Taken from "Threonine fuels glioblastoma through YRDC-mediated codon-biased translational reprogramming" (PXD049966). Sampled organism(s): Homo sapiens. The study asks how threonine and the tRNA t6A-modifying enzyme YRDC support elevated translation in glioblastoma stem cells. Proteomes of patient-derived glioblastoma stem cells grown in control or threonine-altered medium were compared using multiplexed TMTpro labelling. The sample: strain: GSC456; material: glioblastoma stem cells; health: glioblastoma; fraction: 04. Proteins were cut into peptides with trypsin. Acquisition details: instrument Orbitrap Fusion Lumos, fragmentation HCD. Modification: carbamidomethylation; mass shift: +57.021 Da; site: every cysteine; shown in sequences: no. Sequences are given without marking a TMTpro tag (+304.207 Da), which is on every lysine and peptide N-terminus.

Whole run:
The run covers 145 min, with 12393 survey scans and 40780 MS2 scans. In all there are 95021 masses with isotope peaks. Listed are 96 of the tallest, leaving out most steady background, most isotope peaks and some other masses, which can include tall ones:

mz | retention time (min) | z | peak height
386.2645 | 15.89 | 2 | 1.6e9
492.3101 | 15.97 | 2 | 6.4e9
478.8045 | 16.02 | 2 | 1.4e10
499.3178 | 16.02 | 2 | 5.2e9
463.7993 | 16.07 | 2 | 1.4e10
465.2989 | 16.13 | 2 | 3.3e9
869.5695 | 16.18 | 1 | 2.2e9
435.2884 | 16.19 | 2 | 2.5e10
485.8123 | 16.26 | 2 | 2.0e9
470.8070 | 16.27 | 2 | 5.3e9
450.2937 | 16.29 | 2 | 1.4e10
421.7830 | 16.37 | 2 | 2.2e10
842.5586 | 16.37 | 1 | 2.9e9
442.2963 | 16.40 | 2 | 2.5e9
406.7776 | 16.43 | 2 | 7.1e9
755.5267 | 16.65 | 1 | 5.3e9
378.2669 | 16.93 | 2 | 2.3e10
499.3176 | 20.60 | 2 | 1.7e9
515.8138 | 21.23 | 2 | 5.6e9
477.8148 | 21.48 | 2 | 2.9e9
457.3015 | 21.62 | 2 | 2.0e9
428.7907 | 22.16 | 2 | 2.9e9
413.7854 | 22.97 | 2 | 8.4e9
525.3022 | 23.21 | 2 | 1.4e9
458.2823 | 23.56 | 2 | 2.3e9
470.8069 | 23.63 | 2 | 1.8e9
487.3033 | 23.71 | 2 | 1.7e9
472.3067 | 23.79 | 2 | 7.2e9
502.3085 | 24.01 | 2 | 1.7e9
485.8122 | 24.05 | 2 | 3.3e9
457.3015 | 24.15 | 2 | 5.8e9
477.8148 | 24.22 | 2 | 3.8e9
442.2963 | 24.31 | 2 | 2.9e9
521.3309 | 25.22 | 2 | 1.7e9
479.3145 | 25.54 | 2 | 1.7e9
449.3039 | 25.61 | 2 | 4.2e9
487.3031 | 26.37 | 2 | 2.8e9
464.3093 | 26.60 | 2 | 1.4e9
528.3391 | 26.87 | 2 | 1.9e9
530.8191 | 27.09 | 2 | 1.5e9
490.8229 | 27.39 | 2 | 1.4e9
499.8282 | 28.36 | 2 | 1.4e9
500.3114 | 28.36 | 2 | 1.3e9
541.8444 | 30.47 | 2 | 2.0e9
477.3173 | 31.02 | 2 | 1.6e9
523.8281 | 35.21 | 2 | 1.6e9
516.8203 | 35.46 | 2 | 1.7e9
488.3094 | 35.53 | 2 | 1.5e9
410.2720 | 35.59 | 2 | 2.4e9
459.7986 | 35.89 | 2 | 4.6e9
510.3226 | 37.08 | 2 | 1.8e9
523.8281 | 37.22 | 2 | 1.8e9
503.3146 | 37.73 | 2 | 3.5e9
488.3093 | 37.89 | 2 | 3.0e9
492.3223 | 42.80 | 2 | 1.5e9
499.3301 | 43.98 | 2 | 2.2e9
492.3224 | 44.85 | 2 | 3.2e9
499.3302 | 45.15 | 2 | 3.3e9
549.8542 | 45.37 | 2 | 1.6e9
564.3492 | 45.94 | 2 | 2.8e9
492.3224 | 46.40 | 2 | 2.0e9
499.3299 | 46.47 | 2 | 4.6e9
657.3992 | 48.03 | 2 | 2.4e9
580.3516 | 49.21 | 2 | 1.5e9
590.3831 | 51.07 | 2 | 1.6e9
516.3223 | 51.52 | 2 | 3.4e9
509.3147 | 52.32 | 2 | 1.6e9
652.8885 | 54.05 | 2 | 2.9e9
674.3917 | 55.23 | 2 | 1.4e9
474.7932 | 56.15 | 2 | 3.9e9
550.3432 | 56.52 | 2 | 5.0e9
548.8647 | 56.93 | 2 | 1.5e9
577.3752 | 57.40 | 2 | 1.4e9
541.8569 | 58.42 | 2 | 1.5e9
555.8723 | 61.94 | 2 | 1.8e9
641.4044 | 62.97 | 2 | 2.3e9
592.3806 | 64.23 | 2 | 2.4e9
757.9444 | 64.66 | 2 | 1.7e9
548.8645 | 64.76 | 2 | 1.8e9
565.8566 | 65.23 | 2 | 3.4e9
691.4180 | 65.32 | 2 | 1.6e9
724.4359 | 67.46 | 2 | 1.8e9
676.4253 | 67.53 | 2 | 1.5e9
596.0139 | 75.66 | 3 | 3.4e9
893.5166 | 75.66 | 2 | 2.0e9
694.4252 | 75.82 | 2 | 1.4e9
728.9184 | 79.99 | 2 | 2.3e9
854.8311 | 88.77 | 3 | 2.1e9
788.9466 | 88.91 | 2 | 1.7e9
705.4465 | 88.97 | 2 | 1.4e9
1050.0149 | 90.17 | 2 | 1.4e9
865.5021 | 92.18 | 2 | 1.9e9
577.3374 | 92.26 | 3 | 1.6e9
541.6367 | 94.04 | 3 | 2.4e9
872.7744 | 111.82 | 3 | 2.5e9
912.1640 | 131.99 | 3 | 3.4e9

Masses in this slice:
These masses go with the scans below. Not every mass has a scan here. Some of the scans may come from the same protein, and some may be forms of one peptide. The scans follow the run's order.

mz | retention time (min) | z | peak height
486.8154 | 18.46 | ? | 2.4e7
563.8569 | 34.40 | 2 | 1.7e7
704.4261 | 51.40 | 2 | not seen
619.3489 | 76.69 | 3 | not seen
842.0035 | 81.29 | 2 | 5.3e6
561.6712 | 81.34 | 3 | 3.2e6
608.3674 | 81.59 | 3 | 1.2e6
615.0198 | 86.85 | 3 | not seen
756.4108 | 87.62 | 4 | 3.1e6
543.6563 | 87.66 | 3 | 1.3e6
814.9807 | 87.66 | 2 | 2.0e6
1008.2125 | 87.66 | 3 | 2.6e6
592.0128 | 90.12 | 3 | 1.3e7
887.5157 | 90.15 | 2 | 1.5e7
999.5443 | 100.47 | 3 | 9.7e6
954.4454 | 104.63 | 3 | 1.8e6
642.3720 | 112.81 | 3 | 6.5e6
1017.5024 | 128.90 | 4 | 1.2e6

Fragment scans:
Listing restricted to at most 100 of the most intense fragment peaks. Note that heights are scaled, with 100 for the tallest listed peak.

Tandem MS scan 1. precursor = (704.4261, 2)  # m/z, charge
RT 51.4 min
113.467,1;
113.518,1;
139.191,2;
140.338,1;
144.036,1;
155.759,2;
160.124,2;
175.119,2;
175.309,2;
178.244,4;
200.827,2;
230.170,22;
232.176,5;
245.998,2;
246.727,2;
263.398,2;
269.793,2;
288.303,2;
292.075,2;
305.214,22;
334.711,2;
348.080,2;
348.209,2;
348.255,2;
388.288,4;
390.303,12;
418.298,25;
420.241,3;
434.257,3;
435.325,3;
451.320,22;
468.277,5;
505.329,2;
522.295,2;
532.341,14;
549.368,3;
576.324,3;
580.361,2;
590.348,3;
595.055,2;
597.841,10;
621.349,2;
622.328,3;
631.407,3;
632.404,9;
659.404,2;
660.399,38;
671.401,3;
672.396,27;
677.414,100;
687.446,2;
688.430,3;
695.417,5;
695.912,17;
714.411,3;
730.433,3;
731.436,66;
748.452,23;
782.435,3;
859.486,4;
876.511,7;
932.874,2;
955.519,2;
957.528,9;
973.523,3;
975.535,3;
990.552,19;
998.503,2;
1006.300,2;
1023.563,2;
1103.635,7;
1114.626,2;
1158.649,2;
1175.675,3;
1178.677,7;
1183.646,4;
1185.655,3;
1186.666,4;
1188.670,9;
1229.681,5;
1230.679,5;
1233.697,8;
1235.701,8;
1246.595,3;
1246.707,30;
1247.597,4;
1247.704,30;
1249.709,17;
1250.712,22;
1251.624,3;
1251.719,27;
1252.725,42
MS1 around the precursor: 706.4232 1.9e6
Peak labels:
451.320: y1
580.361: y2
677.414: y3
748.452: y4
876.511: y5
990.552: y6
418.298: b1
532.341: b2
660.399: b3
731.436: b4
957.528: b6
659.404: y3-H2O
859.486: y5-NH3
973.523: y6-NH3
714.411: b4-NH3
390.303: a1
632.404: a3
695.417: parent-H2O^2
695.912: parent-NH3^2
305.214: whole tag
Possible sequences:
#1 LNQAPEK [0.99]
From: Myotubularin-related protein 13 (SBF2, Q86WG5)

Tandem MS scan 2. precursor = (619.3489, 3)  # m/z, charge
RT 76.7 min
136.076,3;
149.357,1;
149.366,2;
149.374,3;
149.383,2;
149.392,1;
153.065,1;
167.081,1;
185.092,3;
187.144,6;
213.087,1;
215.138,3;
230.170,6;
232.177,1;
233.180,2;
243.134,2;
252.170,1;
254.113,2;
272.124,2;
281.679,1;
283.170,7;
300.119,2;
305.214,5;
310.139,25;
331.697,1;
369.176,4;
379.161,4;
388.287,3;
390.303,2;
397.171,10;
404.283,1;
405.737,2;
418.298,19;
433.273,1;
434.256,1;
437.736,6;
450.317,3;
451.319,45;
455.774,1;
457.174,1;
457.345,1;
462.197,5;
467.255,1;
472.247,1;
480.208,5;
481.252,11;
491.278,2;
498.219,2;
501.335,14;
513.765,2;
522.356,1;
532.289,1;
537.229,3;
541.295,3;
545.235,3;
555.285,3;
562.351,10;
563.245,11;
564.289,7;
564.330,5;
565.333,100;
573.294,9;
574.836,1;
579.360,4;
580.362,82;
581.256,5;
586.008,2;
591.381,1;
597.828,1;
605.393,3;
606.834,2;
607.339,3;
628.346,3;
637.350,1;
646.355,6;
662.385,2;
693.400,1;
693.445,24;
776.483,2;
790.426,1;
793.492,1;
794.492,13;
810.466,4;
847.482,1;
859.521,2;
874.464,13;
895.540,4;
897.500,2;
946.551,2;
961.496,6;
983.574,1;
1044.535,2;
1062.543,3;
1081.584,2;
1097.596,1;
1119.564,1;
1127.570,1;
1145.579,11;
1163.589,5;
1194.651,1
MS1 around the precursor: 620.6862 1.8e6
Peak labels:
451.319: y1
580.362: y2
693.445: y3
794.492: y4
895.540: y5
1097.596: y7
1194.651: y8
597.828: y8^2
646.355: y9^2
418.298: b1
565.333: b2
662.385: b3
874.464: b5
961.496: b6
1062.543: b7
1163.589: b8
562.351: y2-H2O
281.679: y2-H2O^2
776.483: y4-H2O
637.350: y9-H2O^2
501.335: b2-CH4SO
810.466: b5-CH4SO
897.500: b6-CH4SO
1044.535: b7-H2O
1145.579: b8-H2O
390.303: a1
185.092: PD-CO internal
187.144: TI-CO internal
213.087: PD internal
215.138: TI internal
243.134: IE internal
300.119: PDS internal
310.139: PPD internal
397.171: PPDS internal
457.174: M[Oxidation]PPD internal
498.219: PPDST internal
305.214: whole tag
Possible sequences:
#1 LM[Oxidation]PPDSTTIEK [0.99]
From: Ubiquitin carboxyl-terminal hydrolase 9X (USP9X, Q93008)

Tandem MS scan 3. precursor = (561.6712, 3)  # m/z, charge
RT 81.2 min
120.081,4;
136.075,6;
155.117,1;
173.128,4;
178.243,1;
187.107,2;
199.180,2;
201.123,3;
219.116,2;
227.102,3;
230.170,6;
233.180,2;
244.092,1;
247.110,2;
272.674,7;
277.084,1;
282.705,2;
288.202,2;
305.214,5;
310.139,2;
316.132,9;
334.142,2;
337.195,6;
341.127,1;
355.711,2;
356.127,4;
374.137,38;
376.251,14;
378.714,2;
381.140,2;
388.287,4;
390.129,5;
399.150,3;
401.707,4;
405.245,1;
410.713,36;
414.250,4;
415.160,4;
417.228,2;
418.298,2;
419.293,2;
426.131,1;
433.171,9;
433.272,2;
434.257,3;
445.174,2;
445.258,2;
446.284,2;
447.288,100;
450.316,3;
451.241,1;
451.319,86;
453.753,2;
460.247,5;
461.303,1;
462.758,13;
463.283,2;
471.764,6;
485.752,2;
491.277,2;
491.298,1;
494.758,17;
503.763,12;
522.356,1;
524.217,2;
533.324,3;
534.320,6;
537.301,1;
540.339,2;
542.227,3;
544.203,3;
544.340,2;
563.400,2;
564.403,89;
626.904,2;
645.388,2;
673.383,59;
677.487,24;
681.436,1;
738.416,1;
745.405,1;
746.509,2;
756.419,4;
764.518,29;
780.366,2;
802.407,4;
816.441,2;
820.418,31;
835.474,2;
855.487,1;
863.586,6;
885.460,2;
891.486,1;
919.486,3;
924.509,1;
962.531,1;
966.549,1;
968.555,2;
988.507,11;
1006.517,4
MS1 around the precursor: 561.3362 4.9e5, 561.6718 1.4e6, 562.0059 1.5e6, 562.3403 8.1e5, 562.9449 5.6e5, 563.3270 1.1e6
Peak labels:
451.319: y1
564.403: y2
282.705: y2^2
677.487: y3
764.518: y4
863.586: y5
376.251: b1
447.288: b2
544.340: b3
673.383: b4
820.418: b5
919.486: b6
1006.517: b7
746.509: y4-H2O
756.419: b5-CH4SO
802.407: b5-H2O
855.487: b6-CH4SO
988.507: b7-H2O
419.293: a2
645.388: a4
891.486: a6
540.339: parent-CH4SO^3
173.128: SL-CO internal
187.107: VS internal
201.123: SL internal
219.116: M[Oxidation]V-CO internal
227.102: PE internal
247.110: M[Oxidation]V internal
277.084: EM[Oxidation] internal
316.132: M[Oxidation]VS-H2O internal
334.142: M[Oxidation]VS internal
356.127: PEM[Oxidation]-H2O internal
374.137: PEM[Oxidation] internal
445.174: APEM[Oxidation] internal
305.214: whole tag
Possible sequences:
#1 AAPEM[Oxidation]VSLLK [0.99]
From: Glutaryl-CoA dehydrogenase, mitochondrial (GCDH, Q92947)

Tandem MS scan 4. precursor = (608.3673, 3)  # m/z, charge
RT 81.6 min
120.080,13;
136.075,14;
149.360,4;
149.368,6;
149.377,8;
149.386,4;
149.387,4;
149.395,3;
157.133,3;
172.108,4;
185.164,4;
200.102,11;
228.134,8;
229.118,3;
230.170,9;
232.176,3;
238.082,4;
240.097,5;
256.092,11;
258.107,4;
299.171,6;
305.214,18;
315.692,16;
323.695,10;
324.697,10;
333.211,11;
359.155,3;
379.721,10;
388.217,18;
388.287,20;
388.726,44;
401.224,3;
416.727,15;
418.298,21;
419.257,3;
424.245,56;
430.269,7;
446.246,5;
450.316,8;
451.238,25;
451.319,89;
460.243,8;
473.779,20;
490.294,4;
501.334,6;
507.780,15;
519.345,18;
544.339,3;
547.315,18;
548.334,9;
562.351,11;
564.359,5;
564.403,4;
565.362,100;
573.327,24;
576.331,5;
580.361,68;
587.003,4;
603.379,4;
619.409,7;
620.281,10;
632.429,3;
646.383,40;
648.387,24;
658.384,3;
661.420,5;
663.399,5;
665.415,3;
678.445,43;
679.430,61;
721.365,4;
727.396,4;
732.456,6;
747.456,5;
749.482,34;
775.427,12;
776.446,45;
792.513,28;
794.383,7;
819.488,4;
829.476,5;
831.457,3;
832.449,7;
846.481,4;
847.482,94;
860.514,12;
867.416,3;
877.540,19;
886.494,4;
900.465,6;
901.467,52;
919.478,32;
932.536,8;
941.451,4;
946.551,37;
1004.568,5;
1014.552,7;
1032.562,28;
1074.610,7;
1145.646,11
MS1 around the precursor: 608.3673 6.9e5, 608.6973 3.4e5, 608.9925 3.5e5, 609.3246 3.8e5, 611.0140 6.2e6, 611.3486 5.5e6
Peak labels:
451.319: y1
565.362: y2
678.445: y3
749.482: y4
877.540: y5
418.298: b1
519.345: b2
648.387: b3
776.446: b4
847.482: b5
946.551: b6
1074.610: b7
1145.646: b8
548.334: y2-NH3
661.420: y3-NH3
732.456: y4-NH3
860.514: y5-NH3
501.334: b2-H2O
829.476: b5-H2O
819.488: a5
299.171: QAV internal
359.155: TEQ internal
305.214: whole tag
Possible sequences:
#1 LTEQAVQAINK [0.99]
From: Serine/threonine-protein phosphatase CPPED1 (CPPED1, Q9BRF8)

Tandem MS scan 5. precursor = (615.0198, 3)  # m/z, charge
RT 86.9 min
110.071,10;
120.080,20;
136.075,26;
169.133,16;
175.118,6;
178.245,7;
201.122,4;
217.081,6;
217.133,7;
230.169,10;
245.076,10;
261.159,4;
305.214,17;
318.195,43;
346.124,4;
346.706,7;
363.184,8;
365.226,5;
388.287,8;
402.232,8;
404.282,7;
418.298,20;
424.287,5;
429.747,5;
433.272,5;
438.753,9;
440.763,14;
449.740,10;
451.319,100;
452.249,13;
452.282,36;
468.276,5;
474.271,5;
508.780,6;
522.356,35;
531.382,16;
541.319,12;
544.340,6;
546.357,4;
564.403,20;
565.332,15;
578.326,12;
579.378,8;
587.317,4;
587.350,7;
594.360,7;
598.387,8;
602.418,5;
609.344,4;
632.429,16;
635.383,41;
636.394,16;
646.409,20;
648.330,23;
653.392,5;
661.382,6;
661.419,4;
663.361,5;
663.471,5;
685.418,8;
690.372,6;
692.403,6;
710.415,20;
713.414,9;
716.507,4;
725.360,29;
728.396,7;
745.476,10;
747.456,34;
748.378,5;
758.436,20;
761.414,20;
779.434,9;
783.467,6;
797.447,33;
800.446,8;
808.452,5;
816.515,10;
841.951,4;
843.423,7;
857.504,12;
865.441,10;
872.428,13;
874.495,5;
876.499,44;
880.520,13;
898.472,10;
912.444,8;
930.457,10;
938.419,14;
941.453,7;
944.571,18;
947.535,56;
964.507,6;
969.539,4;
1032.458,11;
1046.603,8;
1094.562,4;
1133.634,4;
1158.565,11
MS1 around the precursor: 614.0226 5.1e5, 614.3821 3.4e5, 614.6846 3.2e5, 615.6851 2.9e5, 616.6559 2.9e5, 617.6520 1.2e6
Peak labels:
451.319: y1
653.392: y2
710.415: y3
797.447: y4
418.298: b1
531.382: b2
632.429: b3
747.456: b4
876.499: b5
947.535: b6
1046.603: b7
1133.634: b8
635.383: y2-H2O
692.403: y3-H2O
779.434: y4-H2O
648.330: y9-NH3^2
609.344: parent-NH3^3
346.124: TDE internal
305.214: whole tag
Possible sequences:
#1 ILTDEAVSGW[Oxidation]K [0.90]
From: Ubiquitin carboxyl-terminal hydrolase 9X (USP9X, Q93008)

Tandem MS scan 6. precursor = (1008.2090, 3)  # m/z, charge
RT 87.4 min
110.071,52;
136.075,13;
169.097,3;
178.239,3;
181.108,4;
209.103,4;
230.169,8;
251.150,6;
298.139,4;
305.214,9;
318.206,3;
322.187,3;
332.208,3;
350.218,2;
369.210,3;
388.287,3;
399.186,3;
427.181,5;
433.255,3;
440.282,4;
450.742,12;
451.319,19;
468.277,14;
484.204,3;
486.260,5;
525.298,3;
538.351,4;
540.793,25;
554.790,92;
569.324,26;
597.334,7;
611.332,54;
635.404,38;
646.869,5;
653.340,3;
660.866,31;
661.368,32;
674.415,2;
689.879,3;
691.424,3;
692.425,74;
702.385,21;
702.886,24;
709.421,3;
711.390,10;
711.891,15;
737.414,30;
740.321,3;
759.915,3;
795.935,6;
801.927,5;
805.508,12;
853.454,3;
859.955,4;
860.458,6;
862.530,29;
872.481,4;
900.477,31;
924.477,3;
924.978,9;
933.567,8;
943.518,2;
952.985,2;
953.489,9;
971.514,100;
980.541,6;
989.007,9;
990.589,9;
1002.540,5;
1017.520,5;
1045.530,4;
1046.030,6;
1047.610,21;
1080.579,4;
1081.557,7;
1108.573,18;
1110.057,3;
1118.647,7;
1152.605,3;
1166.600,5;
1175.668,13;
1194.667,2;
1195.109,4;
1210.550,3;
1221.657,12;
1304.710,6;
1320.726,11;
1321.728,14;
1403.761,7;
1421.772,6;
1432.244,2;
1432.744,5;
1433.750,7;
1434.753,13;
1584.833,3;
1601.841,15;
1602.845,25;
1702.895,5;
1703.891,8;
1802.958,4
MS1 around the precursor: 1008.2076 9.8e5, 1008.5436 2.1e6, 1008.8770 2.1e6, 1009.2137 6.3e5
Peak labels:
451.319: y1
538.351: y2
635.404: y3
318.206: y3^2
692.425: y4
805.508: y5
862.530: y6
933.567: y7
990.589: y8
1047.610: y9
1118.647: y10
1175.668: y11
1304.710: y12
1433.750: y13
1601.841: y15
1702.895: y16
468.277: b1
569.324: b2
737.414: b4
900.477: b5
971.514: b6
1108.573: b7
554.790: b7^2
1221.657: b8
611.332: b8^2
1320.726: b9
660.866: b9^2
1421.772: b10
711.390: b10^2
759.915: b11^2
859.955: b13^2
924.477: b14^2
952.985: b15^2
1045.530: b18^2
674.415: y4-H2O
1403.761: b10-H2O
702.385: b10-H2O^2
440.282: a1
709.421: a4
872.481: a5
943.518: a6
1080.579: a7
1002.540: parent-NH3^3
169.097: PA internal
181.108: AH-CO internal
209.103: AH internal
251.150: HL internal
298.139: PAE internal
322.187: AHL internal
350.218: HLV internal
369.210: VTPA internal
399.186: TPAE internal
427.181: PAEE internal
484.204: PAEEG internal
653.340: PAYAHL internal
110.071: imm. H
136.075: imm. Y
305.214: whole tag
661.368: b9^2 13C
702.886: b10-H2O^2 13C
711.891: b10^2 13C
860.458: b13^2 13C
1046.030: b18^2 13C
1321.728: b9 13C
1602.845: y15 13C
1703.891: y16 13C
Possible sequences:
#1 YTPAYAHLVTPAEEGAGGAGLGPSK [0.99]
From: Peroxisomal targeting signal 1 receptor (PEX5, P50542)

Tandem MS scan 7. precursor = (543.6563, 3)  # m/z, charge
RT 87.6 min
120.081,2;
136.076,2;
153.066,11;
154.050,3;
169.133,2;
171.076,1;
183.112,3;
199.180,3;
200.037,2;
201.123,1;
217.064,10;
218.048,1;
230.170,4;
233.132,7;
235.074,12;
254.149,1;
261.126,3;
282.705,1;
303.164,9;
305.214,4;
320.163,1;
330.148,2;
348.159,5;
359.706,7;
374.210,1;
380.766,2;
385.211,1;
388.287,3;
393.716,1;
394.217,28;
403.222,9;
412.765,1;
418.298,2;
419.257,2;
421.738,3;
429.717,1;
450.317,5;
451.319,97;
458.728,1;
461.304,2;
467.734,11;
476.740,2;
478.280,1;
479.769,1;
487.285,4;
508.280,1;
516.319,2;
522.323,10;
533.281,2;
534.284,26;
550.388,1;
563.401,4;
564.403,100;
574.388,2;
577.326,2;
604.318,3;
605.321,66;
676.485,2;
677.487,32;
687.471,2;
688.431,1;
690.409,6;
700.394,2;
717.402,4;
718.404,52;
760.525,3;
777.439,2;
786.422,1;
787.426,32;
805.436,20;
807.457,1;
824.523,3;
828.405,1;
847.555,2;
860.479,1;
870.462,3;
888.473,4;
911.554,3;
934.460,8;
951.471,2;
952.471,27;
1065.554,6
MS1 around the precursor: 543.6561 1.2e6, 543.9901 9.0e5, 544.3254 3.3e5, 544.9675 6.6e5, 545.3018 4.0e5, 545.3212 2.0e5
Peak labels:
451.319: y1
564.403: y2
282.705: y2^2
677.487: y3
824.523: y4
412.765: y4^2
911.554: y5
419.257: b1
534.284: b2
605.321: b3
718.404: b4
805.436: b5
952.471: b6
1065.554: b7
760.525: y4-CH4SO
380.766: y4-CH4SO^2
847.555: y5-CH4SO
700.394: b4-H2O
787.426: b5-H2O
888.473: b6-CH4SO
934.460: b6-H2O
577.326: a3
690.409: a4
777.439: a5
522.323: parent-CH4SO^3
183.112: LS-H2O internal
201.123: LS internal
217.064: SM[Oxidation]-H2O internal
233.132: M[Oxidation]I-CO internal
235.074: SM[Oxidation] internal
261.126: M[Oxidation]I internal
330.148: LSM[Oxidation]-H2O internal
348.159: LSM[Oxidation] internal
374.210: M[Oxidation]II internal
305.214: whole tag
Possible sequences:
#1 NDALSM[Oxidation]IIK [0.99]
From: Ubiquitin carboxyl-terminal hydrolase 9X (USP9X, Q93008) (or a close relative)

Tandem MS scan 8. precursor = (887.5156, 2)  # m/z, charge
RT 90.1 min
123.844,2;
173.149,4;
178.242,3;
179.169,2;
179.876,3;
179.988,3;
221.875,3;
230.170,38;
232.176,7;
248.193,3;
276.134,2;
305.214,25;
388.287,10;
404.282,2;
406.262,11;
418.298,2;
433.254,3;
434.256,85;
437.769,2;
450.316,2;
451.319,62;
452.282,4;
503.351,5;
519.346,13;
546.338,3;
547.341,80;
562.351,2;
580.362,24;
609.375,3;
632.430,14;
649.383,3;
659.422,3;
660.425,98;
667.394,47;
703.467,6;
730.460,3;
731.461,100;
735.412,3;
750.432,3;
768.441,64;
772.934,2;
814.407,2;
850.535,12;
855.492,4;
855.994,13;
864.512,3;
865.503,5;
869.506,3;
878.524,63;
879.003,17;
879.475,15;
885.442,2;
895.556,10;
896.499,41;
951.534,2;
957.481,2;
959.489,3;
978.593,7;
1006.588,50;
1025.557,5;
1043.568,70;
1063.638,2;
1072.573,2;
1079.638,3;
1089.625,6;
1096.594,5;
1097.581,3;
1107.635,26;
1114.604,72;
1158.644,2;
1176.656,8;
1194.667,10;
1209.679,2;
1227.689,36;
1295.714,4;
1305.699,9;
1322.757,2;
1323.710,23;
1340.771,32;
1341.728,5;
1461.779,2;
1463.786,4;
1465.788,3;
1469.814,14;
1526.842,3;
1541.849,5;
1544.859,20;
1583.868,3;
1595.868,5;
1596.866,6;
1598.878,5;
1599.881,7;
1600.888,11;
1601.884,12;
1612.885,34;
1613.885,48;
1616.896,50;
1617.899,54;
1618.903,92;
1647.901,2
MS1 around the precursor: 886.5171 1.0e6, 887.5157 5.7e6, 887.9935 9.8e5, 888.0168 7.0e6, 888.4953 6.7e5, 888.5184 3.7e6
Peak labels:
451.319: y1
580.362: y2
667.394: y3
768.441: y4
896.499: y5
1043.568: y6
1114.604: y7
1227.689: y8
1340.771: y9
434.256: b1
547.341: b2
660.425: b3
731.461: b4
878.524: b5
1006.588: b6
1107.635: b7
1194.667: b8
1323.710: b9
562.351: y2-H2O
649.383: y3-H2O
750.432: y4-H2O
879.475: y5-NH3
1025.557: y6-H2O
1096.594: y7-H2O
1097.581: y7-NH3
1209.679: y8-H2O
1322.757: y9-H2O
1089.625: b7-H2O
1176.656: b8-H2O
1305.699: b9-H2O
406.262: a1
519.346: a2
632.430: a3
703.467: a4
850.535: a5
978.593: a6
1079.638: a7
1295.714: a9
879.003: parent-NH3^2
276.134: FQ internal
305.214: whole tag
Possible sequences:
#1 ELLAFQTSEK [0.99]
From: Ubiquitin carboxyl-terminal hydrolase 9X (USP9X, Q93008) (or a close relative)

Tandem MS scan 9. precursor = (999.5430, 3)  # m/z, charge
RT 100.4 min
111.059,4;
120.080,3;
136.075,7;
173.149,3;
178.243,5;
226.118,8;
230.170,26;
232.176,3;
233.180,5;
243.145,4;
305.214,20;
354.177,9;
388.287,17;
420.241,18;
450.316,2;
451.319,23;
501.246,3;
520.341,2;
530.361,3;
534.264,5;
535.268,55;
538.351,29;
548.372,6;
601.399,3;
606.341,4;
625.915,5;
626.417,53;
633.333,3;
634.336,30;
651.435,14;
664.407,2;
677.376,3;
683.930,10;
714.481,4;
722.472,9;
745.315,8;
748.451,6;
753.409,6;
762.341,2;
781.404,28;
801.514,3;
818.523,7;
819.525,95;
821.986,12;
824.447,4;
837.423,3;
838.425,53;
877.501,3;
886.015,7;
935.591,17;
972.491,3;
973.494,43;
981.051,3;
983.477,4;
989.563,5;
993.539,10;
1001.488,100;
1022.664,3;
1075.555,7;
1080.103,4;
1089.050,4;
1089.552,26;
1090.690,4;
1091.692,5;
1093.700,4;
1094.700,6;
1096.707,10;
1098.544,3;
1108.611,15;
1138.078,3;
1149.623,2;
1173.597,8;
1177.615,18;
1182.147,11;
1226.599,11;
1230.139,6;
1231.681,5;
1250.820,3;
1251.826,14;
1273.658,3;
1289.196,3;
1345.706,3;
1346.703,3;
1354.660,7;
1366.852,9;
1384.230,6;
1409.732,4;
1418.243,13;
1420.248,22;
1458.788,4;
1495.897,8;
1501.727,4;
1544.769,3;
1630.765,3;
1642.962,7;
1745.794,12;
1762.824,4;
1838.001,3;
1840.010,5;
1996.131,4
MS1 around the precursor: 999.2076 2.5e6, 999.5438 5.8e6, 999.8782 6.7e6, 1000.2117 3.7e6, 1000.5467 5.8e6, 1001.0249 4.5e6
Peak labels:
451.319: y1
538.351: y2
651.435: y3
722.472: y4
819.525: y5
1251.826: y6
626.417: y6^2
1366.852: y7
683.930: y7^2
1495.897: y8
748.451: y8^2
1642.962: y9
821.986: y9^2
886.015: y10^2
1996.131: y12
1080.103: y13^2
1108.611: y14^2
1182.147: y15^2
1231.681: y16^2
1289.196: y17^2
420.241: b1
535.268: b2
634.336: b3
781.404: b4
838.425: b5
1001.488: b6
1098.544: b7
1226.599: b8
1354.660: b9
1501.727: b10
1630.765: b11
1745.794: b12
1089.552: b13^2
1138.078: b14^2
1173.597: b15^2
1230.139: b16^2
1273.658: b17^2
520.341: y2-H2O
801.514: y5-H2O
877.501: y10-NH3^2
989.563: y12-H2O^2
983.477: b6-H2O
606.341: a3
753.409: a4
973.494: a6
993.539: parent-H2O^3
226.118: PQ internal
354.177: PQQ internal
501.246: PQQF internal
530.361: KP internal
601.399: KPA internal
677.376: EDK internal
714.481: KPAL internal
745.315: PQQFED internal
824.447: FEDK internal
120.080: imm. F
136.075: imm. Y
305.214: whole tag
Possible sequences:
#1 DDVFGYPQQFEDKPALSK [0.99]
From: Ubiquitin carboxyl-terminal hydrolase 9X (USP9X, Q93008)

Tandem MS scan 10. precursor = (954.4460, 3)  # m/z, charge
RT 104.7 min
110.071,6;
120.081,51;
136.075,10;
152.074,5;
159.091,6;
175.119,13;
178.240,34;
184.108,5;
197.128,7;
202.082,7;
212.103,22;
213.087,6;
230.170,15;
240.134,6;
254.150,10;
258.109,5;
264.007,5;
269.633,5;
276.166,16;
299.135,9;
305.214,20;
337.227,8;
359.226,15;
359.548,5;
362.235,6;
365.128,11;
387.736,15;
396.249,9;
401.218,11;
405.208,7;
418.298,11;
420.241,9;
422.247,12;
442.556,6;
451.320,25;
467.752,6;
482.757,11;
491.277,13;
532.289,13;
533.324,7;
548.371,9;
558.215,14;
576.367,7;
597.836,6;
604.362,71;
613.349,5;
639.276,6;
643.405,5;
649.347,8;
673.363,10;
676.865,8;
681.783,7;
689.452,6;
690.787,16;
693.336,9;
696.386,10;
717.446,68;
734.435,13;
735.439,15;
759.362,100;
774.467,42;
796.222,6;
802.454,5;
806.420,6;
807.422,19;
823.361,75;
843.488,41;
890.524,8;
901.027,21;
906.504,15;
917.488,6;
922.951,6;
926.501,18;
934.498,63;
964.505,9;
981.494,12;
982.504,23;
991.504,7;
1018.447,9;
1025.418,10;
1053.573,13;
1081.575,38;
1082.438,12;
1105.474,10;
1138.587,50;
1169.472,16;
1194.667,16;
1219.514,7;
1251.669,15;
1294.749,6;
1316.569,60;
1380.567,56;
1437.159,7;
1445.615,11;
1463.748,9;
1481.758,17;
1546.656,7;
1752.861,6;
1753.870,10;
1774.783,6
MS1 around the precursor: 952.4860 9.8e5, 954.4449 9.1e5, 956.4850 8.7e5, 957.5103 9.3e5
Peak labels:
175.119: y1
276.166: y2
405.208: y3
639.276: y5
823.361: y7
1025.418: y9
1082.438: y10
1169.472: y11
1380.567: y13
690.787: y13^2
362.235: b1
491.277: b2
604.362: b3
717.446: b4
774.467: b5
934.498: b6
1081.575: b7
1138.587: b8
1251.669: b9
1481.758: b11
759.362: y7-CH4SO
1018.447: y10-CH4SO
1105.474: y11-CH4SO
1219.514: y12-CH4SO
1316.569: y13-CH4SO
681.783: y13-H2O^2
1445.615: y14-CH4SO
1546.656: y15-CH4SO
1463.748: b11-H2O
576.367: a3
689.452: a4
906.504: a6
1053.573: a7
184.108: PN-CO internal
202.082: NS internal
212.103: PN internal
213.087: DP internal
299.135: PNS internal
365.128: GCF internal
558.215: PNSGSD internal
120.081: imm. F
305.214: whole tag
Possible sequences:
#1 GELLGCFGLTEPNSGSDPSSM[Oxidation]ETR [0.99]
From: Glutaryl-CoA dehydrogenase, mitochondrial (GCDH, Q92947)

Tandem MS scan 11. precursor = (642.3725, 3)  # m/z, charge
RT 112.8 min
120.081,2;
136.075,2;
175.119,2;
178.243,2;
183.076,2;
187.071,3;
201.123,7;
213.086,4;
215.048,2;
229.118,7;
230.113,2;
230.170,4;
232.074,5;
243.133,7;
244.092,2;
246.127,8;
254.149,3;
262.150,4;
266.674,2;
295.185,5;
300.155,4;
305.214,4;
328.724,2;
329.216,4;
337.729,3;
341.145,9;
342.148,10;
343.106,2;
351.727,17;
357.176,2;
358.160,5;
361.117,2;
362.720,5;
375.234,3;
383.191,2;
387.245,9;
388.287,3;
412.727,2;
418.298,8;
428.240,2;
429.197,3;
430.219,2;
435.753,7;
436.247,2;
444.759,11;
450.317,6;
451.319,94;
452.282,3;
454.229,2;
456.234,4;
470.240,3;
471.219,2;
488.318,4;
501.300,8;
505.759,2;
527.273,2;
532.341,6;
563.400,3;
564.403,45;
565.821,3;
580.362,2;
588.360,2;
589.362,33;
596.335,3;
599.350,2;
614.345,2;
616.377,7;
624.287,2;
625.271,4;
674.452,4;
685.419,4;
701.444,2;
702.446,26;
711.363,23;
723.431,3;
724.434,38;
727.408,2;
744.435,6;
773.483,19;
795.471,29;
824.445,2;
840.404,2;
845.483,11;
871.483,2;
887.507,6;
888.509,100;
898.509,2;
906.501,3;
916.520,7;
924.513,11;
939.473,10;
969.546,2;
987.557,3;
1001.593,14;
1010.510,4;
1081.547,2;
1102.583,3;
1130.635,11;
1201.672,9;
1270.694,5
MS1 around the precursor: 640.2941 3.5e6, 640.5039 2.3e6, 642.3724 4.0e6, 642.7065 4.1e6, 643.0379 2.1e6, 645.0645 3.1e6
Peak labels:
451.319: y1
564.403: y2
724.434: y3
362.720: y3^2
795.471: y4
924.513: y5
418.298: b1
532.341: b2
589.362: b3
702.446: b4
773.483: b5
888.509: b6
1001.593: b7
1130.635: b8
1201.672: b9
906.501: y5-H2O
685.419: b4-NH3
871.483: b6-NH3
674.452: a4
187.071: AD internal
201.123: DL-CO internal
229.118: DL internal
232.074: AC internal
243.133: LE internal
300.155: LAD internal
343.106: EAC-H2O internal
357.176: GLAD internal
358.160: DLE internal
361.117: EAC internal
429.197: ADLE internal
305.214: whole tag
Possible sequences:
#1 LNGLADLEACIK [0.99]
From: Prolyl endopeptidase-like (PREPL, Q4J6C6)

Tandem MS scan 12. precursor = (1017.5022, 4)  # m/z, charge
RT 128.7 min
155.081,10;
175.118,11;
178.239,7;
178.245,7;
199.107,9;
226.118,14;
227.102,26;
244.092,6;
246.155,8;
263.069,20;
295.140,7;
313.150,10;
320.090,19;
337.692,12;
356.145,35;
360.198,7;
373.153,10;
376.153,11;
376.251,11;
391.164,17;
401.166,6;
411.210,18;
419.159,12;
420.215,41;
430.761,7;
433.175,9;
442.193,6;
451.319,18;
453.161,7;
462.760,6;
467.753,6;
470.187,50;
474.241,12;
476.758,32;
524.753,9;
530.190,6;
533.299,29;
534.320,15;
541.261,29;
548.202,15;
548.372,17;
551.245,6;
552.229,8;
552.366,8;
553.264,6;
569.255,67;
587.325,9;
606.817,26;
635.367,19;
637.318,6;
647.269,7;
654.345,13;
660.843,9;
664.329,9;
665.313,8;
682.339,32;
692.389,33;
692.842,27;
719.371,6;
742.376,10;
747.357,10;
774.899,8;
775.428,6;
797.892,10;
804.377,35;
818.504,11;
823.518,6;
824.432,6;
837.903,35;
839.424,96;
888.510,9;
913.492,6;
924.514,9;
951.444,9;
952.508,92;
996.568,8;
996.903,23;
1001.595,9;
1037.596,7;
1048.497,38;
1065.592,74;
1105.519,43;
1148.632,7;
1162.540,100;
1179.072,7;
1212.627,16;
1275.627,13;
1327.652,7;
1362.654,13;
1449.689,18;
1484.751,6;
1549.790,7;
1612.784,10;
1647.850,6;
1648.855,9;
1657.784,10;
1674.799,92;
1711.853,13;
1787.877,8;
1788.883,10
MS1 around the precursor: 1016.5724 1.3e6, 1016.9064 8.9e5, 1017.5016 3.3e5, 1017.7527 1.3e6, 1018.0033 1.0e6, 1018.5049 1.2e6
Peak labels:
175.118: y1
246.155: y2
360.198: y3
474.241: y4
587.325: y5
747.357: y6
804.377: y7
951.444: y8
1048.497: y9
524.753: y9^2
1105.519: y10
553.264: y10^2
1162.540: y11
1275.627: y12
1362.654: y13
1449.689: y14
1674.799: y17
837.903: y17^2
1787.877: y18
376.251: b1
534.320: b3
635.367: b4
692.389: b5
839.424: b6
952.508: b7
1065.592: b8
1212.627: b9
1327.652: b10
1612.784: b13
1711.853: b14
1657.784: y17-NH3
775.428: b6-CH4SO
888.510: b7-CH4SO
1001.595: b8-CH4SO
1148.632: b9-CH4SO
1647.850: b14-CH4SO
924.514: a7
1037.596: a8
155.081: PG internal
199.107: PE-CO internal
226.118: PGA internal
227.102: PE internal
244.092: EN internal
263.069: M[Oxidation]D internal
313.150: PGAS internal
320.090: M[Oxidation]DG internal
356.145: PEE internal
376.153: IM[Oxidation]D internal
401.166: DGVE internal
419.159: M[Oxidation]DGV internal
433.175: IM[Oxidation]DG internal
470.187: PEEN internal
569.255: PEENV internal
682.339: PEENVL internal
1648.855: b14-CH4SO 13C
1788.883: y18 13C
Possible sequences:
#1 ASATGM[Oxidation]IIM[Oxidation]DGVEVPEENVLPGASSLGGPFGCLNNAR [0.99]
From: Glutaryl-CoA dehydrogenase, mitochondrial (GCDH, Q92947)

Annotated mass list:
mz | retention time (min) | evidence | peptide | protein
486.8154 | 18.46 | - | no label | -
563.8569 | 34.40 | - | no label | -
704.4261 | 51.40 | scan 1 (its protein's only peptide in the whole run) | LNQAPEK | SBF2 (rests on one peptide)
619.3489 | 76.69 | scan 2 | LM[Oxidation]PPDSTTIEK | USP9X
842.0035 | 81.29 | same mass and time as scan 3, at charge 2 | AAPEM[Oxidation]VSLLK | GCDH
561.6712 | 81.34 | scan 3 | AAPEM[Oxidation]VSLLK | GCDH
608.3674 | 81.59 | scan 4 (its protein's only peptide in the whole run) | LTEQAVQAINK | CPPED1 (rests on one peptide)
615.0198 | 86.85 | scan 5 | ILTDEAVSGW[Oxidation]K | USP9X
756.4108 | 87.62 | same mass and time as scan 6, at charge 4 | YTPAYAHLVTPAEEGAGGAGLGPSK | PEX5
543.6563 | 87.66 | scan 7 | NDALSM[Oxidation]IIK | USP9X (or a close relative)
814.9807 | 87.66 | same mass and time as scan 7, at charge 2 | NDALSM[Oxidation]IIK | USP9X (or a close relative)
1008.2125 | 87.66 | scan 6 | YTPAYAHLVTPAEEGAGGAGLGPSK | PEX5
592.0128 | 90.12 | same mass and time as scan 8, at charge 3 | ELLAFQTSEK | USP9X (or a close relative)
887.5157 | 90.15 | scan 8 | ELLAFQTSEK | USP9X (or a close relative)
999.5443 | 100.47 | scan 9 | DDVFGYPQQFEDKPALSK | USP9X
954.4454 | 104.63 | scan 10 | GELLGCFGLTEPNSGSDPSSM[Oxidation]ETR | GCDH
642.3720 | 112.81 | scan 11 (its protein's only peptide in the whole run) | LNGLADLEACIK | PREPL (rests on one peptide)
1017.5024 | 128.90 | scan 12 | ASATGM[Oxidation]IIM[Oxidation]DGVEVPEENVLPGASSLGGPFGCLNNAR | GCDH

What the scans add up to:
- Scans 2, 5, 7, 8 and 9: 5 peptides of Ubiquitin carboxyl-terminal hydrolase 9X (USP9X, Q93008). These scans cover residues 131-141, 304-312, 1046-1056, 1436-1445 and 1615-1632 of its 2554 residues. 2 of the peptides could also come from a close relative.
- Scans 3, 10 and 12: 3 peptides of Glutaryl-CoA dehydrogenase, mitochondrial (GCDH, Q92947). These scans cover residues 171-194, 258-294 and 362-371 of its 438 residues.